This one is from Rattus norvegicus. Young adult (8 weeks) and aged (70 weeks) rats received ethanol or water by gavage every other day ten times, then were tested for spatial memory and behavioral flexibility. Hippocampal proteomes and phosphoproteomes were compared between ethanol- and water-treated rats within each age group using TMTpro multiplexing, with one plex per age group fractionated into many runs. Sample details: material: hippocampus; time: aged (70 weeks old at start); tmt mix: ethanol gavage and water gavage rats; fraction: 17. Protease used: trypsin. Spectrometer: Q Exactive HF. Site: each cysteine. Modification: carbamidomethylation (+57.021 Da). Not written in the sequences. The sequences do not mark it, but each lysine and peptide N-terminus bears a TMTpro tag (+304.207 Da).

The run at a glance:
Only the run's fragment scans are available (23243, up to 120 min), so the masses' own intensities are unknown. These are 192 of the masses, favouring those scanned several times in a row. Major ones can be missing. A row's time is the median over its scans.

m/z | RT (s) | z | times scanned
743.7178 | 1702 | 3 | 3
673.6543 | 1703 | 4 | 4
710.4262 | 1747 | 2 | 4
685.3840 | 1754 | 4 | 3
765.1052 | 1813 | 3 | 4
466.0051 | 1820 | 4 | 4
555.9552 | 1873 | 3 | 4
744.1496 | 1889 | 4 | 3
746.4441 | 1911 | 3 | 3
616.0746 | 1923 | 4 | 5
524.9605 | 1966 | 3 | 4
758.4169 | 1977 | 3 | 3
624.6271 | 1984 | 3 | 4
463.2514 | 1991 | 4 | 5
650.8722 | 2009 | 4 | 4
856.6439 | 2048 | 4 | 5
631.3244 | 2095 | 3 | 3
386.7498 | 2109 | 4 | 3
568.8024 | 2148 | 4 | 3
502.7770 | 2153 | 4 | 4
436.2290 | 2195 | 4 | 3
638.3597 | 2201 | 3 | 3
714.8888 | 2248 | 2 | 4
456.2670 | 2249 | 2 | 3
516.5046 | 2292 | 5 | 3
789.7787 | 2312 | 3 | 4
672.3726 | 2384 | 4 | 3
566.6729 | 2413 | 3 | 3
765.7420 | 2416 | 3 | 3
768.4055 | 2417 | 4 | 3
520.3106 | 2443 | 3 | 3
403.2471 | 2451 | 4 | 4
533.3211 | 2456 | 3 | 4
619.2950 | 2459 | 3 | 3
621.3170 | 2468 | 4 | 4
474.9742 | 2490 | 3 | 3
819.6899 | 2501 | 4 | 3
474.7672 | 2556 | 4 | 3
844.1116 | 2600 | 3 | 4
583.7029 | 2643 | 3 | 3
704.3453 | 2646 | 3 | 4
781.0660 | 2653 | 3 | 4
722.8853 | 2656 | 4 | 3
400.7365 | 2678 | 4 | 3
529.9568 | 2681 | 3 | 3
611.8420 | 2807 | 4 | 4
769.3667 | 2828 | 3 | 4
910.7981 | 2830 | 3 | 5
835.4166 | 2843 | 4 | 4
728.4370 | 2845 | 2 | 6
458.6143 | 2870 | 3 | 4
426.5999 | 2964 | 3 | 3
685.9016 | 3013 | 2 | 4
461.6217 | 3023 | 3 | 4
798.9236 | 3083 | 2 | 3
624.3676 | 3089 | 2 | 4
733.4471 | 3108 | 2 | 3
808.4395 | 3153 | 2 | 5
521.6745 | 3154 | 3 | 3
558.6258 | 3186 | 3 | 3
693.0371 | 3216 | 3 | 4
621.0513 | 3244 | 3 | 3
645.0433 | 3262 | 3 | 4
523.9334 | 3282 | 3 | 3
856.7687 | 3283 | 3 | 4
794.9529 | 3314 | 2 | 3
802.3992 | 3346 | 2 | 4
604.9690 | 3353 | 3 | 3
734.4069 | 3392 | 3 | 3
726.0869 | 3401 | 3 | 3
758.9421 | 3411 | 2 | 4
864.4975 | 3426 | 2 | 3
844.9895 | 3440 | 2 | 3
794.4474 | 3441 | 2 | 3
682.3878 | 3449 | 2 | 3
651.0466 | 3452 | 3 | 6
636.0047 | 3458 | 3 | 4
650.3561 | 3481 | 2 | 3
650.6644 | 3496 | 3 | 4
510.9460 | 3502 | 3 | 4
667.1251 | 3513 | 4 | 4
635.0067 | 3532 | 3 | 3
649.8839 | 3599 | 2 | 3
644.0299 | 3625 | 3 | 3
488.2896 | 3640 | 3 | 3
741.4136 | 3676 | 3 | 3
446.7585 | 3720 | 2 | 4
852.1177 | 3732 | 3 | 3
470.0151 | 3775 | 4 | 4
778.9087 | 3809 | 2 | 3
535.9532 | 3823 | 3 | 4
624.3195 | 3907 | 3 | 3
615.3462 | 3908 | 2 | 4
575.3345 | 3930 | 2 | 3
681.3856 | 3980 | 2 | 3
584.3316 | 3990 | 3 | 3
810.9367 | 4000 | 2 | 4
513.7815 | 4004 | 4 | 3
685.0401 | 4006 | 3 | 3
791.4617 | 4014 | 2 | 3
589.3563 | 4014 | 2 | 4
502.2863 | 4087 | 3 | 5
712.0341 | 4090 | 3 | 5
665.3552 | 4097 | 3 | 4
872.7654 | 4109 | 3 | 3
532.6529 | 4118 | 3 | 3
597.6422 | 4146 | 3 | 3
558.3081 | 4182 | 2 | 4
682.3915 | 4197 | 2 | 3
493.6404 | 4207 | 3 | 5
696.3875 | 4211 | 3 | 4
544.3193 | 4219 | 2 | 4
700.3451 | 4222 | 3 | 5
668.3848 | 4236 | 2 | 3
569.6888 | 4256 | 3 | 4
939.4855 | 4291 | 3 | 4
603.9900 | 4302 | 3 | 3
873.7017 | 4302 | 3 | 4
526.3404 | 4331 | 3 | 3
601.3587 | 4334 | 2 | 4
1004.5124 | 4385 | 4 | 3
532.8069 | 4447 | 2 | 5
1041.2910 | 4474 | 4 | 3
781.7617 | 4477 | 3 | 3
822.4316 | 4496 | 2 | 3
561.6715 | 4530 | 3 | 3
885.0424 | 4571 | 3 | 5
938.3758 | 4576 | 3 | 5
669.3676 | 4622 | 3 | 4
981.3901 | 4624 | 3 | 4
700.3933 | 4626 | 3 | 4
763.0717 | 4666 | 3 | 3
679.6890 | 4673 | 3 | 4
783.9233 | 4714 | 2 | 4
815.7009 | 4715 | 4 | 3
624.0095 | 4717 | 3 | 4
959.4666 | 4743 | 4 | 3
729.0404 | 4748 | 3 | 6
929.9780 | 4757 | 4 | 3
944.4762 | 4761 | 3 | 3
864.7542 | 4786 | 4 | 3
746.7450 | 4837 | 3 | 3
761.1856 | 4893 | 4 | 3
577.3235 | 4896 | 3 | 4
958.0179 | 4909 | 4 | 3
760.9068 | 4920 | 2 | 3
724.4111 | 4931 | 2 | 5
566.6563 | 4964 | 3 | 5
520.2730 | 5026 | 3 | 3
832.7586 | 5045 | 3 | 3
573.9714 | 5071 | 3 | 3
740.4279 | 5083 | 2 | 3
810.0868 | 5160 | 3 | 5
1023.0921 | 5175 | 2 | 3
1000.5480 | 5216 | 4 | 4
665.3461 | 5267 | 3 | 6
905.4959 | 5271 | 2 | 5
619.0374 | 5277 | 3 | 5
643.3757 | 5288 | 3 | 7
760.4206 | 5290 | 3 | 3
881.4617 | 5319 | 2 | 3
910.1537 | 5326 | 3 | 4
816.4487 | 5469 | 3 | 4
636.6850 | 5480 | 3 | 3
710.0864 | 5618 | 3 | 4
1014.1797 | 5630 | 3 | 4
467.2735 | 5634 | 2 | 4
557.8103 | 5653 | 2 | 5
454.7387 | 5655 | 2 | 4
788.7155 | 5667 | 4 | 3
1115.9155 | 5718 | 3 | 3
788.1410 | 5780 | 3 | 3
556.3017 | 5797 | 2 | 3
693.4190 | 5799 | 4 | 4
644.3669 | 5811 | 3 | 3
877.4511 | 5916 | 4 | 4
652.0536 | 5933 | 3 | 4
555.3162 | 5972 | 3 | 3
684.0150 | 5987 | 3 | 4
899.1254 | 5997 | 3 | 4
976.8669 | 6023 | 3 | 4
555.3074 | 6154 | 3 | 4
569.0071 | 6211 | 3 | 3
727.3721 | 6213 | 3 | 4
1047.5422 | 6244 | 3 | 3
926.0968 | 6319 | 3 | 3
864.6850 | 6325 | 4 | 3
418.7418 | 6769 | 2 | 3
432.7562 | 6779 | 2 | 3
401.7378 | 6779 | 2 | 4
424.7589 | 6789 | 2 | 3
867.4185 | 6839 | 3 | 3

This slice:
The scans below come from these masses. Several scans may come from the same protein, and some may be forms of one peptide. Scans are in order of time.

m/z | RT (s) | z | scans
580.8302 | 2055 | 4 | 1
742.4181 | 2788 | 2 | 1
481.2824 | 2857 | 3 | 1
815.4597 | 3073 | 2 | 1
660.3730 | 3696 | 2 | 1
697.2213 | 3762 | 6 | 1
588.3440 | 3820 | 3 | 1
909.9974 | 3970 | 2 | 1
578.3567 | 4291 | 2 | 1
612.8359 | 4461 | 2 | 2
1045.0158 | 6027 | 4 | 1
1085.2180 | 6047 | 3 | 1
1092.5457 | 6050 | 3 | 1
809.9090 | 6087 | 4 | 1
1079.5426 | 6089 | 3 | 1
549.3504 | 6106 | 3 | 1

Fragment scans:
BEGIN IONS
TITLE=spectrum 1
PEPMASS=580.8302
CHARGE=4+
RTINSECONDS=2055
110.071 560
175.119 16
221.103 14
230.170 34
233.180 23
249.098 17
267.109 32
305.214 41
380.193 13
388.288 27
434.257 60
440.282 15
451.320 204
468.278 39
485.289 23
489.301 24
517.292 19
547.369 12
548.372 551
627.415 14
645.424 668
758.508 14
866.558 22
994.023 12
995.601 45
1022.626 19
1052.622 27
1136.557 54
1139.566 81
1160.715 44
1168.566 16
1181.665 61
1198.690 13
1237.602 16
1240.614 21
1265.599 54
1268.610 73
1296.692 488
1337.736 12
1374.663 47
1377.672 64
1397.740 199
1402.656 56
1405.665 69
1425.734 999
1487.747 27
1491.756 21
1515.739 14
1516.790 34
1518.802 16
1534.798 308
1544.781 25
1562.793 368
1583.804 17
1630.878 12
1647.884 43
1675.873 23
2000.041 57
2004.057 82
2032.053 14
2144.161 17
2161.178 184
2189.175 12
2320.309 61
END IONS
Fragment annotation: 451.320 (y1 +K), 548.372 (y2 +P), 645.424 (y3 +P), 758.508 (y4 +L), 434.257 (b1 +E), 866.558 (b2 +K), 995.601 (b3 +E), 1052.622 (b4 +G), 1181.665 (b5 +E), 1296.692 (b6 +D), 1425.734 (b7 +E), 1562.793 (b8 +H), 1675.873 (b9 +L), 627.415 (y3-H2O), 489.301 (b3-H2O^2+), 1544.781 (b8-H2O), 1397.740 (a7), 1534.798 (a8), 1647.884 (a9), 2320.309 (p), 249.098 (internal EH-H2O), 267.109 (internal EH), 380.193 (internal EHL), 110.071 (Imm-H), 305.214 (intact tag)
Peptide matches:
#1 EKEGEDEHLPPK, 99%

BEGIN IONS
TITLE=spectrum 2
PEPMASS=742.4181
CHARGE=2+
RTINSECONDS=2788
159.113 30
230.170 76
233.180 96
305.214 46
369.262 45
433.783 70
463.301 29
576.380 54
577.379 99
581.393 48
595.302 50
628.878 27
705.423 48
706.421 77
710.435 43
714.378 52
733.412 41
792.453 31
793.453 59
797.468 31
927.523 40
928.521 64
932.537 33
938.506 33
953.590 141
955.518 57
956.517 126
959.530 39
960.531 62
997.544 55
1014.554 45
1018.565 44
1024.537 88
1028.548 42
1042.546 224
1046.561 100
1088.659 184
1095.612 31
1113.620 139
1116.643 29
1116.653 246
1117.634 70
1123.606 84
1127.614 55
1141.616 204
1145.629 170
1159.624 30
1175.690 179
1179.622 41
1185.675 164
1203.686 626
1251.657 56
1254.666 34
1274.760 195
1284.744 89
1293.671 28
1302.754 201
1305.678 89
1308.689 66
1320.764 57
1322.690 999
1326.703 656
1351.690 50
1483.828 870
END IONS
Fragment annotation: 953.590 (b3 +KES), 1116.653 (b4 +Y), 1203.686 (b5 +S), 1302.754 (b6 +V), 1185.675 (b5-H2O), 1284.744 (b6-H2O), 1088.659 (a4), 1175.690 (a5), 1274.760 (a6), 733.412 (p-H2O^2+), 1483.828 (p), 305.214 (intact tag)
Peptide matches:
#1 KESYSVY, 85%

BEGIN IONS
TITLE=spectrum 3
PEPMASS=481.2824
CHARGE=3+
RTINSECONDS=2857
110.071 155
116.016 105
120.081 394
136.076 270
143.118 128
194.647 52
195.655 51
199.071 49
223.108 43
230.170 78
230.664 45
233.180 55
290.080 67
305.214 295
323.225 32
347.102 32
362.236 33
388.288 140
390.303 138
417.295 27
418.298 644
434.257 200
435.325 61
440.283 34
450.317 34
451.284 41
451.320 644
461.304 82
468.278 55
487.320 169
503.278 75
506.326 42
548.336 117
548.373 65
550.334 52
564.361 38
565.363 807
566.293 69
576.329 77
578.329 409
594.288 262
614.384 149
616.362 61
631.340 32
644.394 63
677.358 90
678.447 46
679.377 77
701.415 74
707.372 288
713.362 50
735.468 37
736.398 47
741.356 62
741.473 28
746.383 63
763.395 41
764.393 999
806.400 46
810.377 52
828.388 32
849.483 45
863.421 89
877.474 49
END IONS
Fragment annotation: 451.320 (y1 +K), 565.363 (y2 +N), 678.447 (y3 +I), 735.468 (y4 +G), 418.298 (b1 +I), 578.329 (b2 +C), 707.372 (b3 +E), 764.393 (b4 +G), 877.474 (b5 +I), 548.336 (y2-NH3), 746.383 (b4-H2O), 390.303 (a1), 550.334 (a2), 679.377 (a3), 736.398 (a4), 849.483 (a5), 290.080 (internal CE), 347.102 (internal CEG), 305.214 (intact tag)
Peptide matches:
#1 ICEGINK, 99%

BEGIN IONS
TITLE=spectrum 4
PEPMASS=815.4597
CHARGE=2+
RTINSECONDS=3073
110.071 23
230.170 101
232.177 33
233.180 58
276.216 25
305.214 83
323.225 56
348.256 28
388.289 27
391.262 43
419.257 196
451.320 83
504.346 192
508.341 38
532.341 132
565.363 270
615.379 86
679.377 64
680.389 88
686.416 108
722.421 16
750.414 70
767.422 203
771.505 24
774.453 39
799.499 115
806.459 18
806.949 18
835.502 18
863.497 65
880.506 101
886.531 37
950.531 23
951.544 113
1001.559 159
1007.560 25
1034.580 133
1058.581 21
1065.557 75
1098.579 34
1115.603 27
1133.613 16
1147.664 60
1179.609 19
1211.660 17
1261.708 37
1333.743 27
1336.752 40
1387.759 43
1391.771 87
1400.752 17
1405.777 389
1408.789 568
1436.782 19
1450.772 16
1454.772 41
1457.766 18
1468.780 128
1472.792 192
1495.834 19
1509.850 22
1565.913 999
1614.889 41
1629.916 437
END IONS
Fragment annotation: 451.320 (y1 +K), 508.341 (y2 +G), 565.363 (y3 +G), 680.389 (y4 +D), 767.422 (y5 +S), 880.506 (y6 +L), 951.544 (y7 +A), 1098.579 (y8 +M[Oxidation]), 1211.660 (y9 +I), 419.257 (b1 +N), 532.341 (b2 +I), 679.377 (b3 +M[Oxidation]), 750.414 (b4 +A), 863.497 (b5 +L), 950.531 (b6 +S), 1065.557 (b7 +D), 1179.609 (b9 +GG), 1034.580 (y8-CH4SO), 1147.664 (y9-CH4SO), 615.379 (b3-CH4SO), 686.416 (b4-CH4SO), 799.499 (b5-CH4SO), 886.531 (b6-CH4SO), 1001.559 (b7-CH4SO), 1058.581 (b8-CH4SO), 1115.603 (b9-CH4SO), 391.262 (a1), 504.346 (a2), 722.421 (a4), 835.502 (a5), 806.459 (p-H2O^2+), 806.949 (p-NH3^2+), 1629.916 (p), 305.214 (intact tag)
Peptide matches:
#1 NIM[Oxidation]ALSDGGK, 99%

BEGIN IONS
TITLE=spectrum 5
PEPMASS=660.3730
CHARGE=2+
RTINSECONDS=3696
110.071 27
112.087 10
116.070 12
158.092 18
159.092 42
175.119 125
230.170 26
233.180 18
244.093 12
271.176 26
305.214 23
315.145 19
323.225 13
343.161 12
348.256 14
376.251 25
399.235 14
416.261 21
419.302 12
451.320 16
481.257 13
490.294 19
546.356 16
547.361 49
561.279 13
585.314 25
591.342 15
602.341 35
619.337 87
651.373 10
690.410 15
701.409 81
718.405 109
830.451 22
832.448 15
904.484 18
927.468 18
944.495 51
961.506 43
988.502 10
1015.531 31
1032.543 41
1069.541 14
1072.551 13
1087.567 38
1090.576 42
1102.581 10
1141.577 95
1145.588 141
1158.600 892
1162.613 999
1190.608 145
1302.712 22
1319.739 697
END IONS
Fragment annotation: 175.119 (y1 +R), 416.261 (y4 +GAL), 602.341 (y5 +W), 701.409 (y6 +V), 830.451 (y7 +E), 944.495 (y8 +N), 376.251 (b1 +A), 490.294 (b2 +N), 619.337 (b3 +E), 718.405 (b4 +V), 904.484 (b5 +W), 961.506 (b6 +G), 1032.543 (b7 +A), 158.092 (y1-NH3), 271.176 (y2-NH3), 399.235 (y4-NH3), 585.314 (y5-NH3), 927.468 (y8-NH3), 348.256 (a1), 591.342 (a3), 690.410 (a4), 651.373 (p-H2O^2+), 1319.739 (p), 315.145 (internal WGA), 343.161 (internal NEV), 112.087 (Imm-R-NH3), 159.092 (Imm-W), 305.214 (intact tag)
Peptide matches:
#1 ANEVWGALR, 99%

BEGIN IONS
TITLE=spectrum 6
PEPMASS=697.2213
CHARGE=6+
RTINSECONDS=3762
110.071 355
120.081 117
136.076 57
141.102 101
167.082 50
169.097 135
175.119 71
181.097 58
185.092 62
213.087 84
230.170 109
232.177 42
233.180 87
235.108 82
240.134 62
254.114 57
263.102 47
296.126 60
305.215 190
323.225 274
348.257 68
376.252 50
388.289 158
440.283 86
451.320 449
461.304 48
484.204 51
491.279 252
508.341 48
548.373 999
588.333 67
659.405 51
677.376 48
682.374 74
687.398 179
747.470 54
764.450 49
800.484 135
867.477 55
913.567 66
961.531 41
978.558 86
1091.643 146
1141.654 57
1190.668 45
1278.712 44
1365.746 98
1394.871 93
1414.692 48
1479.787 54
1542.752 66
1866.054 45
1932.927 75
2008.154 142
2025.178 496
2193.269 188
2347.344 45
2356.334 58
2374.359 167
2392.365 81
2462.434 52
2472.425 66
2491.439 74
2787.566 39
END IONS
Fragment annotation: 451.320 (y1 +K), 548.373 (y2 +P), 764.450 (y4 +SE), 376.252 (b1 +A), 491.279 (b2 +D), 588.333 (b3 +P), 687.398 (b4 +V), 800.484 (b5 +L), 913.567 (b6 +L), 1141.654 (b8 +NN), 1278.712 (b9 +H), 1365.746 (b10 +S), 1479.787 (b11 +N), 2025.178 (b13 +LK), 2193.269 (b15 +PA), 659.405 (y3-H2O), 2008.154 (b13-NH3), 2472.425 (b18-H2O), 348.257 (a1), 141.102 (internal PA-CO), 167.082 (internal PS-H2O), 169.097 (internal PA), 185.092 (internal PS), 213.087 (internal DP), 240.134 (internal PAA), 440.283 (internal VLLN), 484.204 (internal PSSPD), 747.470 (internal SNLK), 110.071 (Imm-H), 305.215 (intact tag)
Peptide matches:
#1 ADPVLLNNHSNLKPAPTVPAAPSSPDTTSEPK, 90%

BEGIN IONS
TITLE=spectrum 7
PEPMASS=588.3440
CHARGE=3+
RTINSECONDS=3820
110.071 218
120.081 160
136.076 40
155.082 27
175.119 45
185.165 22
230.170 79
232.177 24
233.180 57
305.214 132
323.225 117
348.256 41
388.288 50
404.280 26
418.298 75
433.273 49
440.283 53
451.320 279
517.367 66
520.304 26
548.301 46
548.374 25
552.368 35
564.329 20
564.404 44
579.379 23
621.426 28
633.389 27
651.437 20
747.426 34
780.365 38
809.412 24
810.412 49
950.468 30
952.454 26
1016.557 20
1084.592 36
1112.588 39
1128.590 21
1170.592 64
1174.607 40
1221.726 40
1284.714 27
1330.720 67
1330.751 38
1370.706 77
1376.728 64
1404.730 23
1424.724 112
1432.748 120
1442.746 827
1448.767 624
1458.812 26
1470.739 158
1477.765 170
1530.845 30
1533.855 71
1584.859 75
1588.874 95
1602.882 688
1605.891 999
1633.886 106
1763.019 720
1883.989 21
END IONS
Fragment annotation: 451.320 (y1 +K), 564.404 (y2 +L), 651.437 (y3 +S), 1330.751 (y9), 433.273 (b1 +Q), 520.304 (b2 +S), 633.389 (b3 +I), 747.426 (b4 +N), 1112.588 (b7 +TIE[Cation:Na]), 1084.592 (a7), 1763.019 (p), 305.214 (intact tag)
Peptide matches:
#1 QSINTIESLK with a sodium ion in place of a proton (+21.982 Da) (unlocalised), 40%

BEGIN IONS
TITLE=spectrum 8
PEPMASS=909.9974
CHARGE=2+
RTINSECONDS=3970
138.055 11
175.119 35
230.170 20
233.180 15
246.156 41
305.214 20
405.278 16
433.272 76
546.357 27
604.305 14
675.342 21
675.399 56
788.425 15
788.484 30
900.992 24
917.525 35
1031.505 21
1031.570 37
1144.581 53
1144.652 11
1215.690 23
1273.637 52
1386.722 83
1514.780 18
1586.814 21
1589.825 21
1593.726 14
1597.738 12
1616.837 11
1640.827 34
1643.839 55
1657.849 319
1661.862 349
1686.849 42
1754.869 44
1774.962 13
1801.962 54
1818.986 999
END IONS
Fragment annotation: 175.119 (y1 +R), 246.156 (y2 +A), 604.305 (y5 +TQE), 675.342 (y6 +A), 788.425 (y7 +L), 1031.505 (y9 +EN), 1273.637 (y11 +EL), 1386.722 (y12 +L), 433.272 (b1 +Q), 546.357 (b2 +L), 675.399 (b3 +E), 788.484 (b4 +L), 917.525 (b5 +E), 1031.570 (b6 +N), 1144.652 (b7 +L), 1215.690 (b8 +A), 405.278 (a1), 900.992 (p-H2O^2+), 1818.986 (p), 305.214 (intact tag)
Peptide matches:
#1 QLELENLATQEAR, 99%

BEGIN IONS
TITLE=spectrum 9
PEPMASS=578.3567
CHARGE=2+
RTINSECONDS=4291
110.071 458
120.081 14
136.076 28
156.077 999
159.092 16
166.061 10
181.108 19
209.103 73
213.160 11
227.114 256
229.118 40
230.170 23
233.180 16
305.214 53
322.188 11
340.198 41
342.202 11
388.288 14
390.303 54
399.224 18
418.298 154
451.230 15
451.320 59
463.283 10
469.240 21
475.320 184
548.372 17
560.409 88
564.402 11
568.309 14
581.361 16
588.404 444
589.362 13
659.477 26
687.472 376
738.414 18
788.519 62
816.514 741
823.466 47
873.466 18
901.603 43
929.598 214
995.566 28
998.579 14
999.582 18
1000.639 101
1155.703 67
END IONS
Fragment annotation: 156.077 (y1 +H), 227.114 (y2 +A), 340.198 (y3 +L), 469.240 (y4 +E), 568.309 (y5 +V), 738.414 (y7 +GI), 418.298 (b1 +I), 475.320 (b2 +G), 588.404 (b3 +I), 687.472 (b4 +V), 816.514 (b5 +E), 929.598 (b6 +L), 1000.639 (b7 +A), 209.103 (y2-H2O), 322.188 (y3-H2O), 451.230 (y4-H2O), 390.303 (a1), 560.409 (a3), 659.477 (a4), 788.519 (a5), 901.603 (a6), 1155.703 (p), 213.160 (internal IV), 229.118 (internal VE), 342.202 (internal IVE), 399.224 (internal GIVE), 110.071 (Imm-H), 305.214 (intact tag)
Peptide matches:
#1 IGIVELAH, 99%

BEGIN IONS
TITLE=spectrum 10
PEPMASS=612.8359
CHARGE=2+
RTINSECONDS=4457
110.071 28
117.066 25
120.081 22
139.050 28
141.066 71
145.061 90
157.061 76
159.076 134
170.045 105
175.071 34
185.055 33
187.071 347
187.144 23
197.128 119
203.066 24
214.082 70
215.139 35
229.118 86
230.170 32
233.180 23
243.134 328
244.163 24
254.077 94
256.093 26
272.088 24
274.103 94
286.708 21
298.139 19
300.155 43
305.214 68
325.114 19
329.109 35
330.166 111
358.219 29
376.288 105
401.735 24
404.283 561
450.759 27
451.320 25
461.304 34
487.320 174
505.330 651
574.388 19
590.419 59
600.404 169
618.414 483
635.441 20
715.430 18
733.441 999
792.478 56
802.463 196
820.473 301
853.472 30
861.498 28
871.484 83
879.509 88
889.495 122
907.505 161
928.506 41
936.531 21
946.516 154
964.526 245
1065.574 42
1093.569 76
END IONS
Fragment annotation: 404.283 (b1 +V), 505.330 (b2 +T), 618.414 (b3 +L), 733.441 (b4 +D), 820.473 (b5 +S), 907.505 (b6 +S), 964.526 (b7 +G), 1093.569 (b8 +E), 243.134 (y2-H2O), 300.155 (y3-H2O), 487.320 (b2-H2O), 600.404 (b3-H2O), 715.430 (b4-H2O), 802.463 (b5-H2O), 889.495 (b6-H2O), 946.516 (b7-H2O), 376.288 (a1), 590.419 (a3), 792.478 (a5), 879.509 (a6), 936.531 (a7), 1065.574 (a8), 117.066 (internal SG-CO), 145.061 (internal SG), 157.061 (internal SS-H2O), 159.076 (internal GE-CO), 175.071 (internal SS), 185.055 (internal DS-H2O), 187.071 (internal GE), 187.144 (internal TL-CO), 197.128 (internal TL-H2O), 203.066 (internal DS), 215.139 (internal TL), 229.118 (internal LD), 256.093 (internal SGE-H2O), 274.103 (internal SGE), 330.166 (internal TLD), 305.214 (intact tag)
Peptide matches:
#1 VTLDSSGEL, 99%

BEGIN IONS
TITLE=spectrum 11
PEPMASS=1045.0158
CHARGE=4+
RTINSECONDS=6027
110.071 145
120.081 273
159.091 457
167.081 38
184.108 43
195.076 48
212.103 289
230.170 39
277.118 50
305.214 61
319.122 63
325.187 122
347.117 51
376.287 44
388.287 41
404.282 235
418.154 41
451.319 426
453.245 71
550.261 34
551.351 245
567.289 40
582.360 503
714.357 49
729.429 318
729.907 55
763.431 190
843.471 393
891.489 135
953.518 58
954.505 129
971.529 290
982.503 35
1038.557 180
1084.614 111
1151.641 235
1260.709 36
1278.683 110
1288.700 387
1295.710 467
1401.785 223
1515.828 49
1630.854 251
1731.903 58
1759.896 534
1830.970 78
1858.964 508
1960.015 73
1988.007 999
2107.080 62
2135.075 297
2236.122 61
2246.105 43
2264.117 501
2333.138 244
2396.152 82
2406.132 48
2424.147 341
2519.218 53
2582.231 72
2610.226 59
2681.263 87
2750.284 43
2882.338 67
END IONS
Fragment annotation: 451.319 (y1 +K), 582.360 (y2 +M), 729.429 (y3 +F), 843.471 (y4 +N), 971.529 (y5 +Q), 1084.614 (y6 +I), 1295.710 (y8 +PN), 404.282 (b1 +V), 551.351 (b2 +F), 763.431 (b4 +PD), 891.489 (b5 +Q), 1038.557 (b6 +F), 1151.641 (b7 +I), 1288.700 (b8 +H), 1401.785 (b9 +L), 729.907 (b10^2+ +G), 1515.828 (b11 +G), 1630.854 (b12 +D), 1759.896 (b13 +E), 1858.964 (b14 +V), 1988.007 (b15 +E), 2135.075 (b16 +F), 2264.117 (b17 +E), 2424.147 (b18 +C), 2610.226 (b19 +W), 2681.263 (b20 +A), 2882.338 (b22 +SN), 954.505 (y5-NH3), 1278.683 (y8-NH3), 2246.105 (b17-H2O), 2406.132 (b18-H2O), 2750.284 (b21-H2O), 376.287 (a1), 1260.709 (a8), 1731.903 (a13), 1830.970 (a14), 1960.015 (a15), 2107.080 (a16), 2236.122 (a17), 2396.152 (a18), 2582.231 (a19), 184.108 (internal NP-CO), 212.103 (internal NP), 277.118 (internal EF), 319.122 (internal CW-CO), 325.187 (internal PNI), 347.117 (internal CW), 418.154 (internal CWA), 453.245 (internal PNIQ), 567.289 (internal PNIQN), 714.357 (internal PNIQNF), 110.071 (Imm-H), 120.081 (Imm-F), 159.091 (Imm-W), 305.214 (intact tag)
Peptide matches:
#1 VFPDQFIHLGGDEVEFECWASNPNIQNFMK, 99%

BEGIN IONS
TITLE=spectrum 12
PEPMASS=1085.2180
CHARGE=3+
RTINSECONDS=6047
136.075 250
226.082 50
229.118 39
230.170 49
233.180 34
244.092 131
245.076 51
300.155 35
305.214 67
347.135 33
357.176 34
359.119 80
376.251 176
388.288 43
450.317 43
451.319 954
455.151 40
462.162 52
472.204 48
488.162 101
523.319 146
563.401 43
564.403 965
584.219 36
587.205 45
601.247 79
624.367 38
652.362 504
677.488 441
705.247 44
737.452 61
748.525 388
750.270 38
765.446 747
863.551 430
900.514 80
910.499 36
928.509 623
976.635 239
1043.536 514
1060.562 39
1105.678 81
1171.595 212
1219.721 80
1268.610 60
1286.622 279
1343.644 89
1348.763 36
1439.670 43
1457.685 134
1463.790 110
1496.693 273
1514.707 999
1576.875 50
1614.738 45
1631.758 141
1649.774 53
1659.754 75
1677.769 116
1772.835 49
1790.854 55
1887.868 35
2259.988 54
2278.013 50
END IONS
Fragment annotation: 451.319 (y1 +K), 564.403 (y2 +L), 677.488 (y3 +L), 748.525 (y4 +A), 863.551 (y5 +D), 976.635 (y6 +L), 1105.678 (y7 +E), 1219.721 (y8 +N), 1348.763 (y9 +E), 1463.790 (y10 +D), 1576.875 (y11 +I), 376.251 (b1 +A), 523.319 (b2 +F), 652.362 (b3 +E), 765.446 (b4 +L), 928.509 (b5 +Y), 1043.536 (b6 +D), 1171.595 (b7 +Q), 1286.622 (b8 +D), 1343.644 (b9 +G), 1457.685 (b10 +N), 1514.707 (b11 +G), 1677.769 (b12 +Y), 1790.854 (b13 +I), 2278.013 (b17), 910.499 (b5-H2O), 1268.610 (b8-H2O), 1439.670 (b10-H2O), 1496.693 (b11-H2O), 1659.754 (b12-H2O), 1772.835 (b13-H2O), 1887.868 (b14-H2O), 2259.988 (b17-H2O), 624.367 (a3), 737.452 (a4), 900.514 (a5), 1649.774 (a12), 229.118 (internal ID), 244.092 (internal DQ), 245.076 (internal DE), 300.155 (internal LDA), 357.176 (internal NEL), 359.119 (internal DQD), 472.204 (internal IDEN), 488.162 (internal DENE), 136.075 (Imm-Y), 305.214 (intact tag)
Peptide matches:
#1 AFELYDQDGNGYIDENELDALLK, 99%

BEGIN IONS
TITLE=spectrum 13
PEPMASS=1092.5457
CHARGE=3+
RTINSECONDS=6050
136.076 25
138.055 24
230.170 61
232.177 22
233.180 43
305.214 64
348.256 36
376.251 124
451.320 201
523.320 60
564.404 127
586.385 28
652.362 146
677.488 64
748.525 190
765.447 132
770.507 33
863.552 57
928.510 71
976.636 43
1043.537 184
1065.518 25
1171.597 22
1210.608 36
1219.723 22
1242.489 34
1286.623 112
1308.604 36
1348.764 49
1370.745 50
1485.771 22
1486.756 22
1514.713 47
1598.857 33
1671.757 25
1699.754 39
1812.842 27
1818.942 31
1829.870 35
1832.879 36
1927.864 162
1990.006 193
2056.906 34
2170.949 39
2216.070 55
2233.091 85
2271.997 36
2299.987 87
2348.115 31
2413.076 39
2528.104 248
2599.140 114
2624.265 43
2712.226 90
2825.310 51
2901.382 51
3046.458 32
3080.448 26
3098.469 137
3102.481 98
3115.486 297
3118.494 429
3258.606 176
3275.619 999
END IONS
Relative to scan 12, the neutral mass is about 21.98 Da heavier. Recurring here: scan 12's y1, y2, y3, y4, y5, y6, y8 and y9. Moved by the same mass: scan 12's b17 to 2299.987, y10 to 1485.771, y11 to 1598.857.
Fragment annotation: 451.320 (y1 +K), 564.404 (y2 +L), 677.488 (y3 +L), 748.525 (y4 +A), 863.552 (y5 +D), 976.636 (y6 +L), 1219.723 (y8 +NE), 1348.764 (y9 +E), 1485.771 (y10 +D[Cation:Na]), 1598.857 (y11 +I), 1818.942 (y13 +GY), 1990.006 (y15 +GN), 2233.091 (y17 +QD), 2348.115 (y18 +D), 2624.265 (y20 +LY), 376.251 (b1 +A), 523.320 (b2 +F), 652.362 (b3 +E), 765.447 (b4 +L), 928.510 (b5 +Y), 1043.537 (b6 +D), 1171.597 (b7 +Q), 1286.623 (b8 +D), 1514.713 (b11 +GNG), 1927.864 (b14 +YID[Cation:Na]), 2056.906 (b15 +E), 2170.949 (b16 +N), 2299.987 (b17 +E), 2413.076 (b18 +L), 2528.104 (b19 +D), 2599.140 (b20 +A), 2712.226 (b21 +L), 2825.310 (b22 +L), 2216.070 (y17-NH3), 348.256 (a1), 2271.997 (a17), 3275.619 (p), 136.076 (Imm-Y), 305.214 (intact tag)
Peptide matches:
#1 AFELYDQDGNGYIDENELDALLK with a sodium ion in place of a proton (+21.982 Da) (unlocalised), 90%

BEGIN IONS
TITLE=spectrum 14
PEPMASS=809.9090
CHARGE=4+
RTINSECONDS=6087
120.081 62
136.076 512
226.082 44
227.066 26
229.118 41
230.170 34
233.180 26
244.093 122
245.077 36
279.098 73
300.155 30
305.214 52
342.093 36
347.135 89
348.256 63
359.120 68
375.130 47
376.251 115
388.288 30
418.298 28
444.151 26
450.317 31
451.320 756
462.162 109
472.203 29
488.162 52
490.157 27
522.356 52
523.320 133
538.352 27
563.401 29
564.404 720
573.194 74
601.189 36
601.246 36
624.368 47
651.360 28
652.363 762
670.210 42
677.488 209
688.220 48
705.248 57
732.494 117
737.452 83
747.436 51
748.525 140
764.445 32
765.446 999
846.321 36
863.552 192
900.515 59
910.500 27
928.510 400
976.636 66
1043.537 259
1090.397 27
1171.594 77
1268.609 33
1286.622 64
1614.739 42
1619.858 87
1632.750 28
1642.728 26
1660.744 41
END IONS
Relative to scan 12, this peptide measures about 17.03 Da lighter. The peaks in common include scan 12's b7, b8, y1, y2, y3, y4, y5 and y6. Shifted by that mass: that scan's b12 to 1660.744.
Fragment annotation: 451.320 (y1 +K), 564.404 (y2 +L), 677.488 (y3 +L), 748.525 (y4 +A), 863.552 (y5 +D), 976.636 (y6 +L), 376.251 (b1 +A), 523.320 (b2 +F), 652.363 (b3 +E), 765.446 (b4 +L), 928.510 (b5 +Y), 1043.537 (b6 +D), 1171.594 (b7 +Q), 1286.622 (b8 +D), 1660.744 (b12), 747.436 (b4-H2O), 910.500 (b5-H2O), 1268.609 (b8-H2O), 1642.728 (b12-H2O), 348.256 (a1), 624.368 (a3), 737.452 (a4), 900.515 (a5), 1632.750 (a12), 227.066 (internal DE-H2O), 229.118 (internal ID), 244.093 (internal DQ), 245.077 (internal DE), 279.098 (internal YD), 300.155 (internal LDA), 359.120 (internal DQD), 375.130 (internal GN[Ammonia-loss]GY), 472.203 (internal IDEN), 488.162 (internal DENE), 120.081 (Imm-F), 136.076 (Imm-Y), 305.214 (intact tag)
Peptide matches:
#1 AFELYDQDGN[Ammonia-loss]GYIDENELDALLK, 60%
#2 AFELYDQDGNGYIDEN[Ammonia-loss]ELDALLK, 10%
Positional isomers that this scan does not fully resolve.

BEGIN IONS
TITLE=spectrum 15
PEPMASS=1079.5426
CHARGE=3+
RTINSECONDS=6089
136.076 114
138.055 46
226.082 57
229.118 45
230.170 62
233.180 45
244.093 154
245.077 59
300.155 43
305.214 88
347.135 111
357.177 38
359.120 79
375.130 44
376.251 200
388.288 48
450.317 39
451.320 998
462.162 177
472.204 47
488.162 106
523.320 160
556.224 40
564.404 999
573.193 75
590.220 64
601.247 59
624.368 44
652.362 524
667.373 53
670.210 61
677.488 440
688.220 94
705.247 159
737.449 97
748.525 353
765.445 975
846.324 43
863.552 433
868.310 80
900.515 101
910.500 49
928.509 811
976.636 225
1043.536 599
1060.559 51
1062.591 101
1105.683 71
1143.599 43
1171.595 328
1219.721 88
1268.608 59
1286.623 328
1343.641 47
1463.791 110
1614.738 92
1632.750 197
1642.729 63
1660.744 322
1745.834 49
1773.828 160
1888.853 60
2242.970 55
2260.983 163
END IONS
Compared with scan 12, the neutral mass is about 17.03 Da lighter. Recurring here: scan 12's y2, y3, y4, y5, y6, y7, y8 and y10. Shifted by that mass: that scan's b12 to 1660.744, b13 to 1773.828, b17 to 2260.983.
Fragment annotation: 451.320 (y1 +K), 564.404 (y2 +L), 677.488 (y3 +L), 748.525 (y4 +A), 863.552 (y5 +D), 976.636 (y6 +L), 1105.683 (y7 +E), 1219.721 (y8 +N), 1463.791 (y10 +DE), 376.251 (b1 +A), 523.320 (b2 +F), 652.362 (b3 +E), 765.445 (b4 +L), 928.509 (b5 +Y), 1043.536 (b6 +D), 1171.595 (b7 +Q), 1286.623 (b8 +D), 1343.641 (b9 +G), 1660.744 (b12 +N[Ammonia-loss]GY), 1773.828 (b13 +I), 1888.853 (b14 +D), 2260.983 (b17 +ENE), 910.500 (b5-H2O), 1268.608 (b8-H2O), 1642.729 (b12-H2O), 2242.970 (b17-H2O), 624.368 (a3), 737.449 (a4), 900.515 (a5), 1143.599 (a7), 1632.750 (a12), 1745.834 (a13), 229.118 (internal ID), 244.093 (internal DQ), 245.077 (internal DE), 300.155 (internal LDA), 357.177 (internal NEL), 359.120 (internal DQD), 375.130 (internal GN[Ammonia-loss]GY), 472.204 (internal IDEN), 488.162 (internal DENE), 136.076 (Imm-Y), 305.214 (intact tag)
Peptide matches:
#1 AFELYDQDGN[Ammonia-loss]GYIDENELDALLK, 70%

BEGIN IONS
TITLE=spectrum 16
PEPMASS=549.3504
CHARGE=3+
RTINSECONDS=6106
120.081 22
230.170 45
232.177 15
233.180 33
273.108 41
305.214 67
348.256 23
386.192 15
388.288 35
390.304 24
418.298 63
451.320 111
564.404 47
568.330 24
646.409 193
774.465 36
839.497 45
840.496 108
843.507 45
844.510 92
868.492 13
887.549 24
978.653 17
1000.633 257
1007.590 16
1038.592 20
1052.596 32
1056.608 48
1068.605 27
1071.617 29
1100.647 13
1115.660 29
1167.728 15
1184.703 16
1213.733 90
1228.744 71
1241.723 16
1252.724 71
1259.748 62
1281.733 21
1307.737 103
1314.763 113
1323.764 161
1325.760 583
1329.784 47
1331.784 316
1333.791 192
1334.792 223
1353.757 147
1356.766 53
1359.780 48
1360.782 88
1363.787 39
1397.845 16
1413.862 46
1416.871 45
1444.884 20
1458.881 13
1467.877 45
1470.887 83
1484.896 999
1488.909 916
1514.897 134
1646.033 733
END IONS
Fragment annotation: -
Peptide matches: no confident match

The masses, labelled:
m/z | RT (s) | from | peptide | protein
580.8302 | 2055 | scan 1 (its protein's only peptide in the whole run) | EKEGEDEHLPPK | Clmp (rests on one peptide)
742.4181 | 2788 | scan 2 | KESYSVY | Histone H2B type 1 (Q00715)
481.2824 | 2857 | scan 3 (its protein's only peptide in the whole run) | ICEGINK | Tnfaip8l3 (rests on one peptide)
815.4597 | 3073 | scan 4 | NIM[Oxidation]ALSDGGK | Calb1
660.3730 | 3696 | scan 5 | ANEVWGALR | Hexb
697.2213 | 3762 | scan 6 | ADPVLLNNHSNLKPAPTVPAAPSSPDTTSEPK | Cend1
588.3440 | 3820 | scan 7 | QSINTIESLK, carrying a sodium ion in place of a proton (+21.982 Da) at an undetermined site (only a guess) | Exoc3, if the peptide is right
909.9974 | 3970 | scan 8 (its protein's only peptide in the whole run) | QLELENLATQEAR | Ptpn1 (rests on one peptide)
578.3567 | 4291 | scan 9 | IGIVELAH | Calb1
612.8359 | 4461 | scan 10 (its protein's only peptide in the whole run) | VTLDSSGEL | Endod1 (rests on one peptide)
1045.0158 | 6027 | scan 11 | VFPDQFIHLGGDEVEFECWASNPNIQNFMK | Hexb
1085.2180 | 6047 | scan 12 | AFELYDQDGNGYIDENELDALLK | Calb1
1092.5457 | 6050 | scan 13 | AFELYDQDGNGYIDENELDALLK with a sodium ion in place of a proton (+21.982 Da); the site is not settled | Calb1
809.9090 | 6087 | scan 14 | AFELYDQDGN[Ammonia-loss]GYIDENELDALLK (uncertain) | Calb1, if the peptide is right
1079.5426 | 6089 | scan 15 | AFELYDQDGN[Ammonia-loss]GYIDENELDALLK (uncertain) | Calb1, if the peptide is right
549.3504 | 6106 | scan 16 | unlabelled | -

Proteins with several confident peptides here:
- Scans 4, 9, 12 and 13: 3 peptides of Calbindin (Calb1, P07171). These scans cover residues 73-80, 194-216 and 237-246 of its 261 residues. Scans 14 and 15 may belong here too.
- Scans 5 and 11: 2 peptides of Beta-hexosaminidase subunit beta (Hexb, Q6AXR4). These scans cover residues 140-148 and 321-350 of its 537 residues.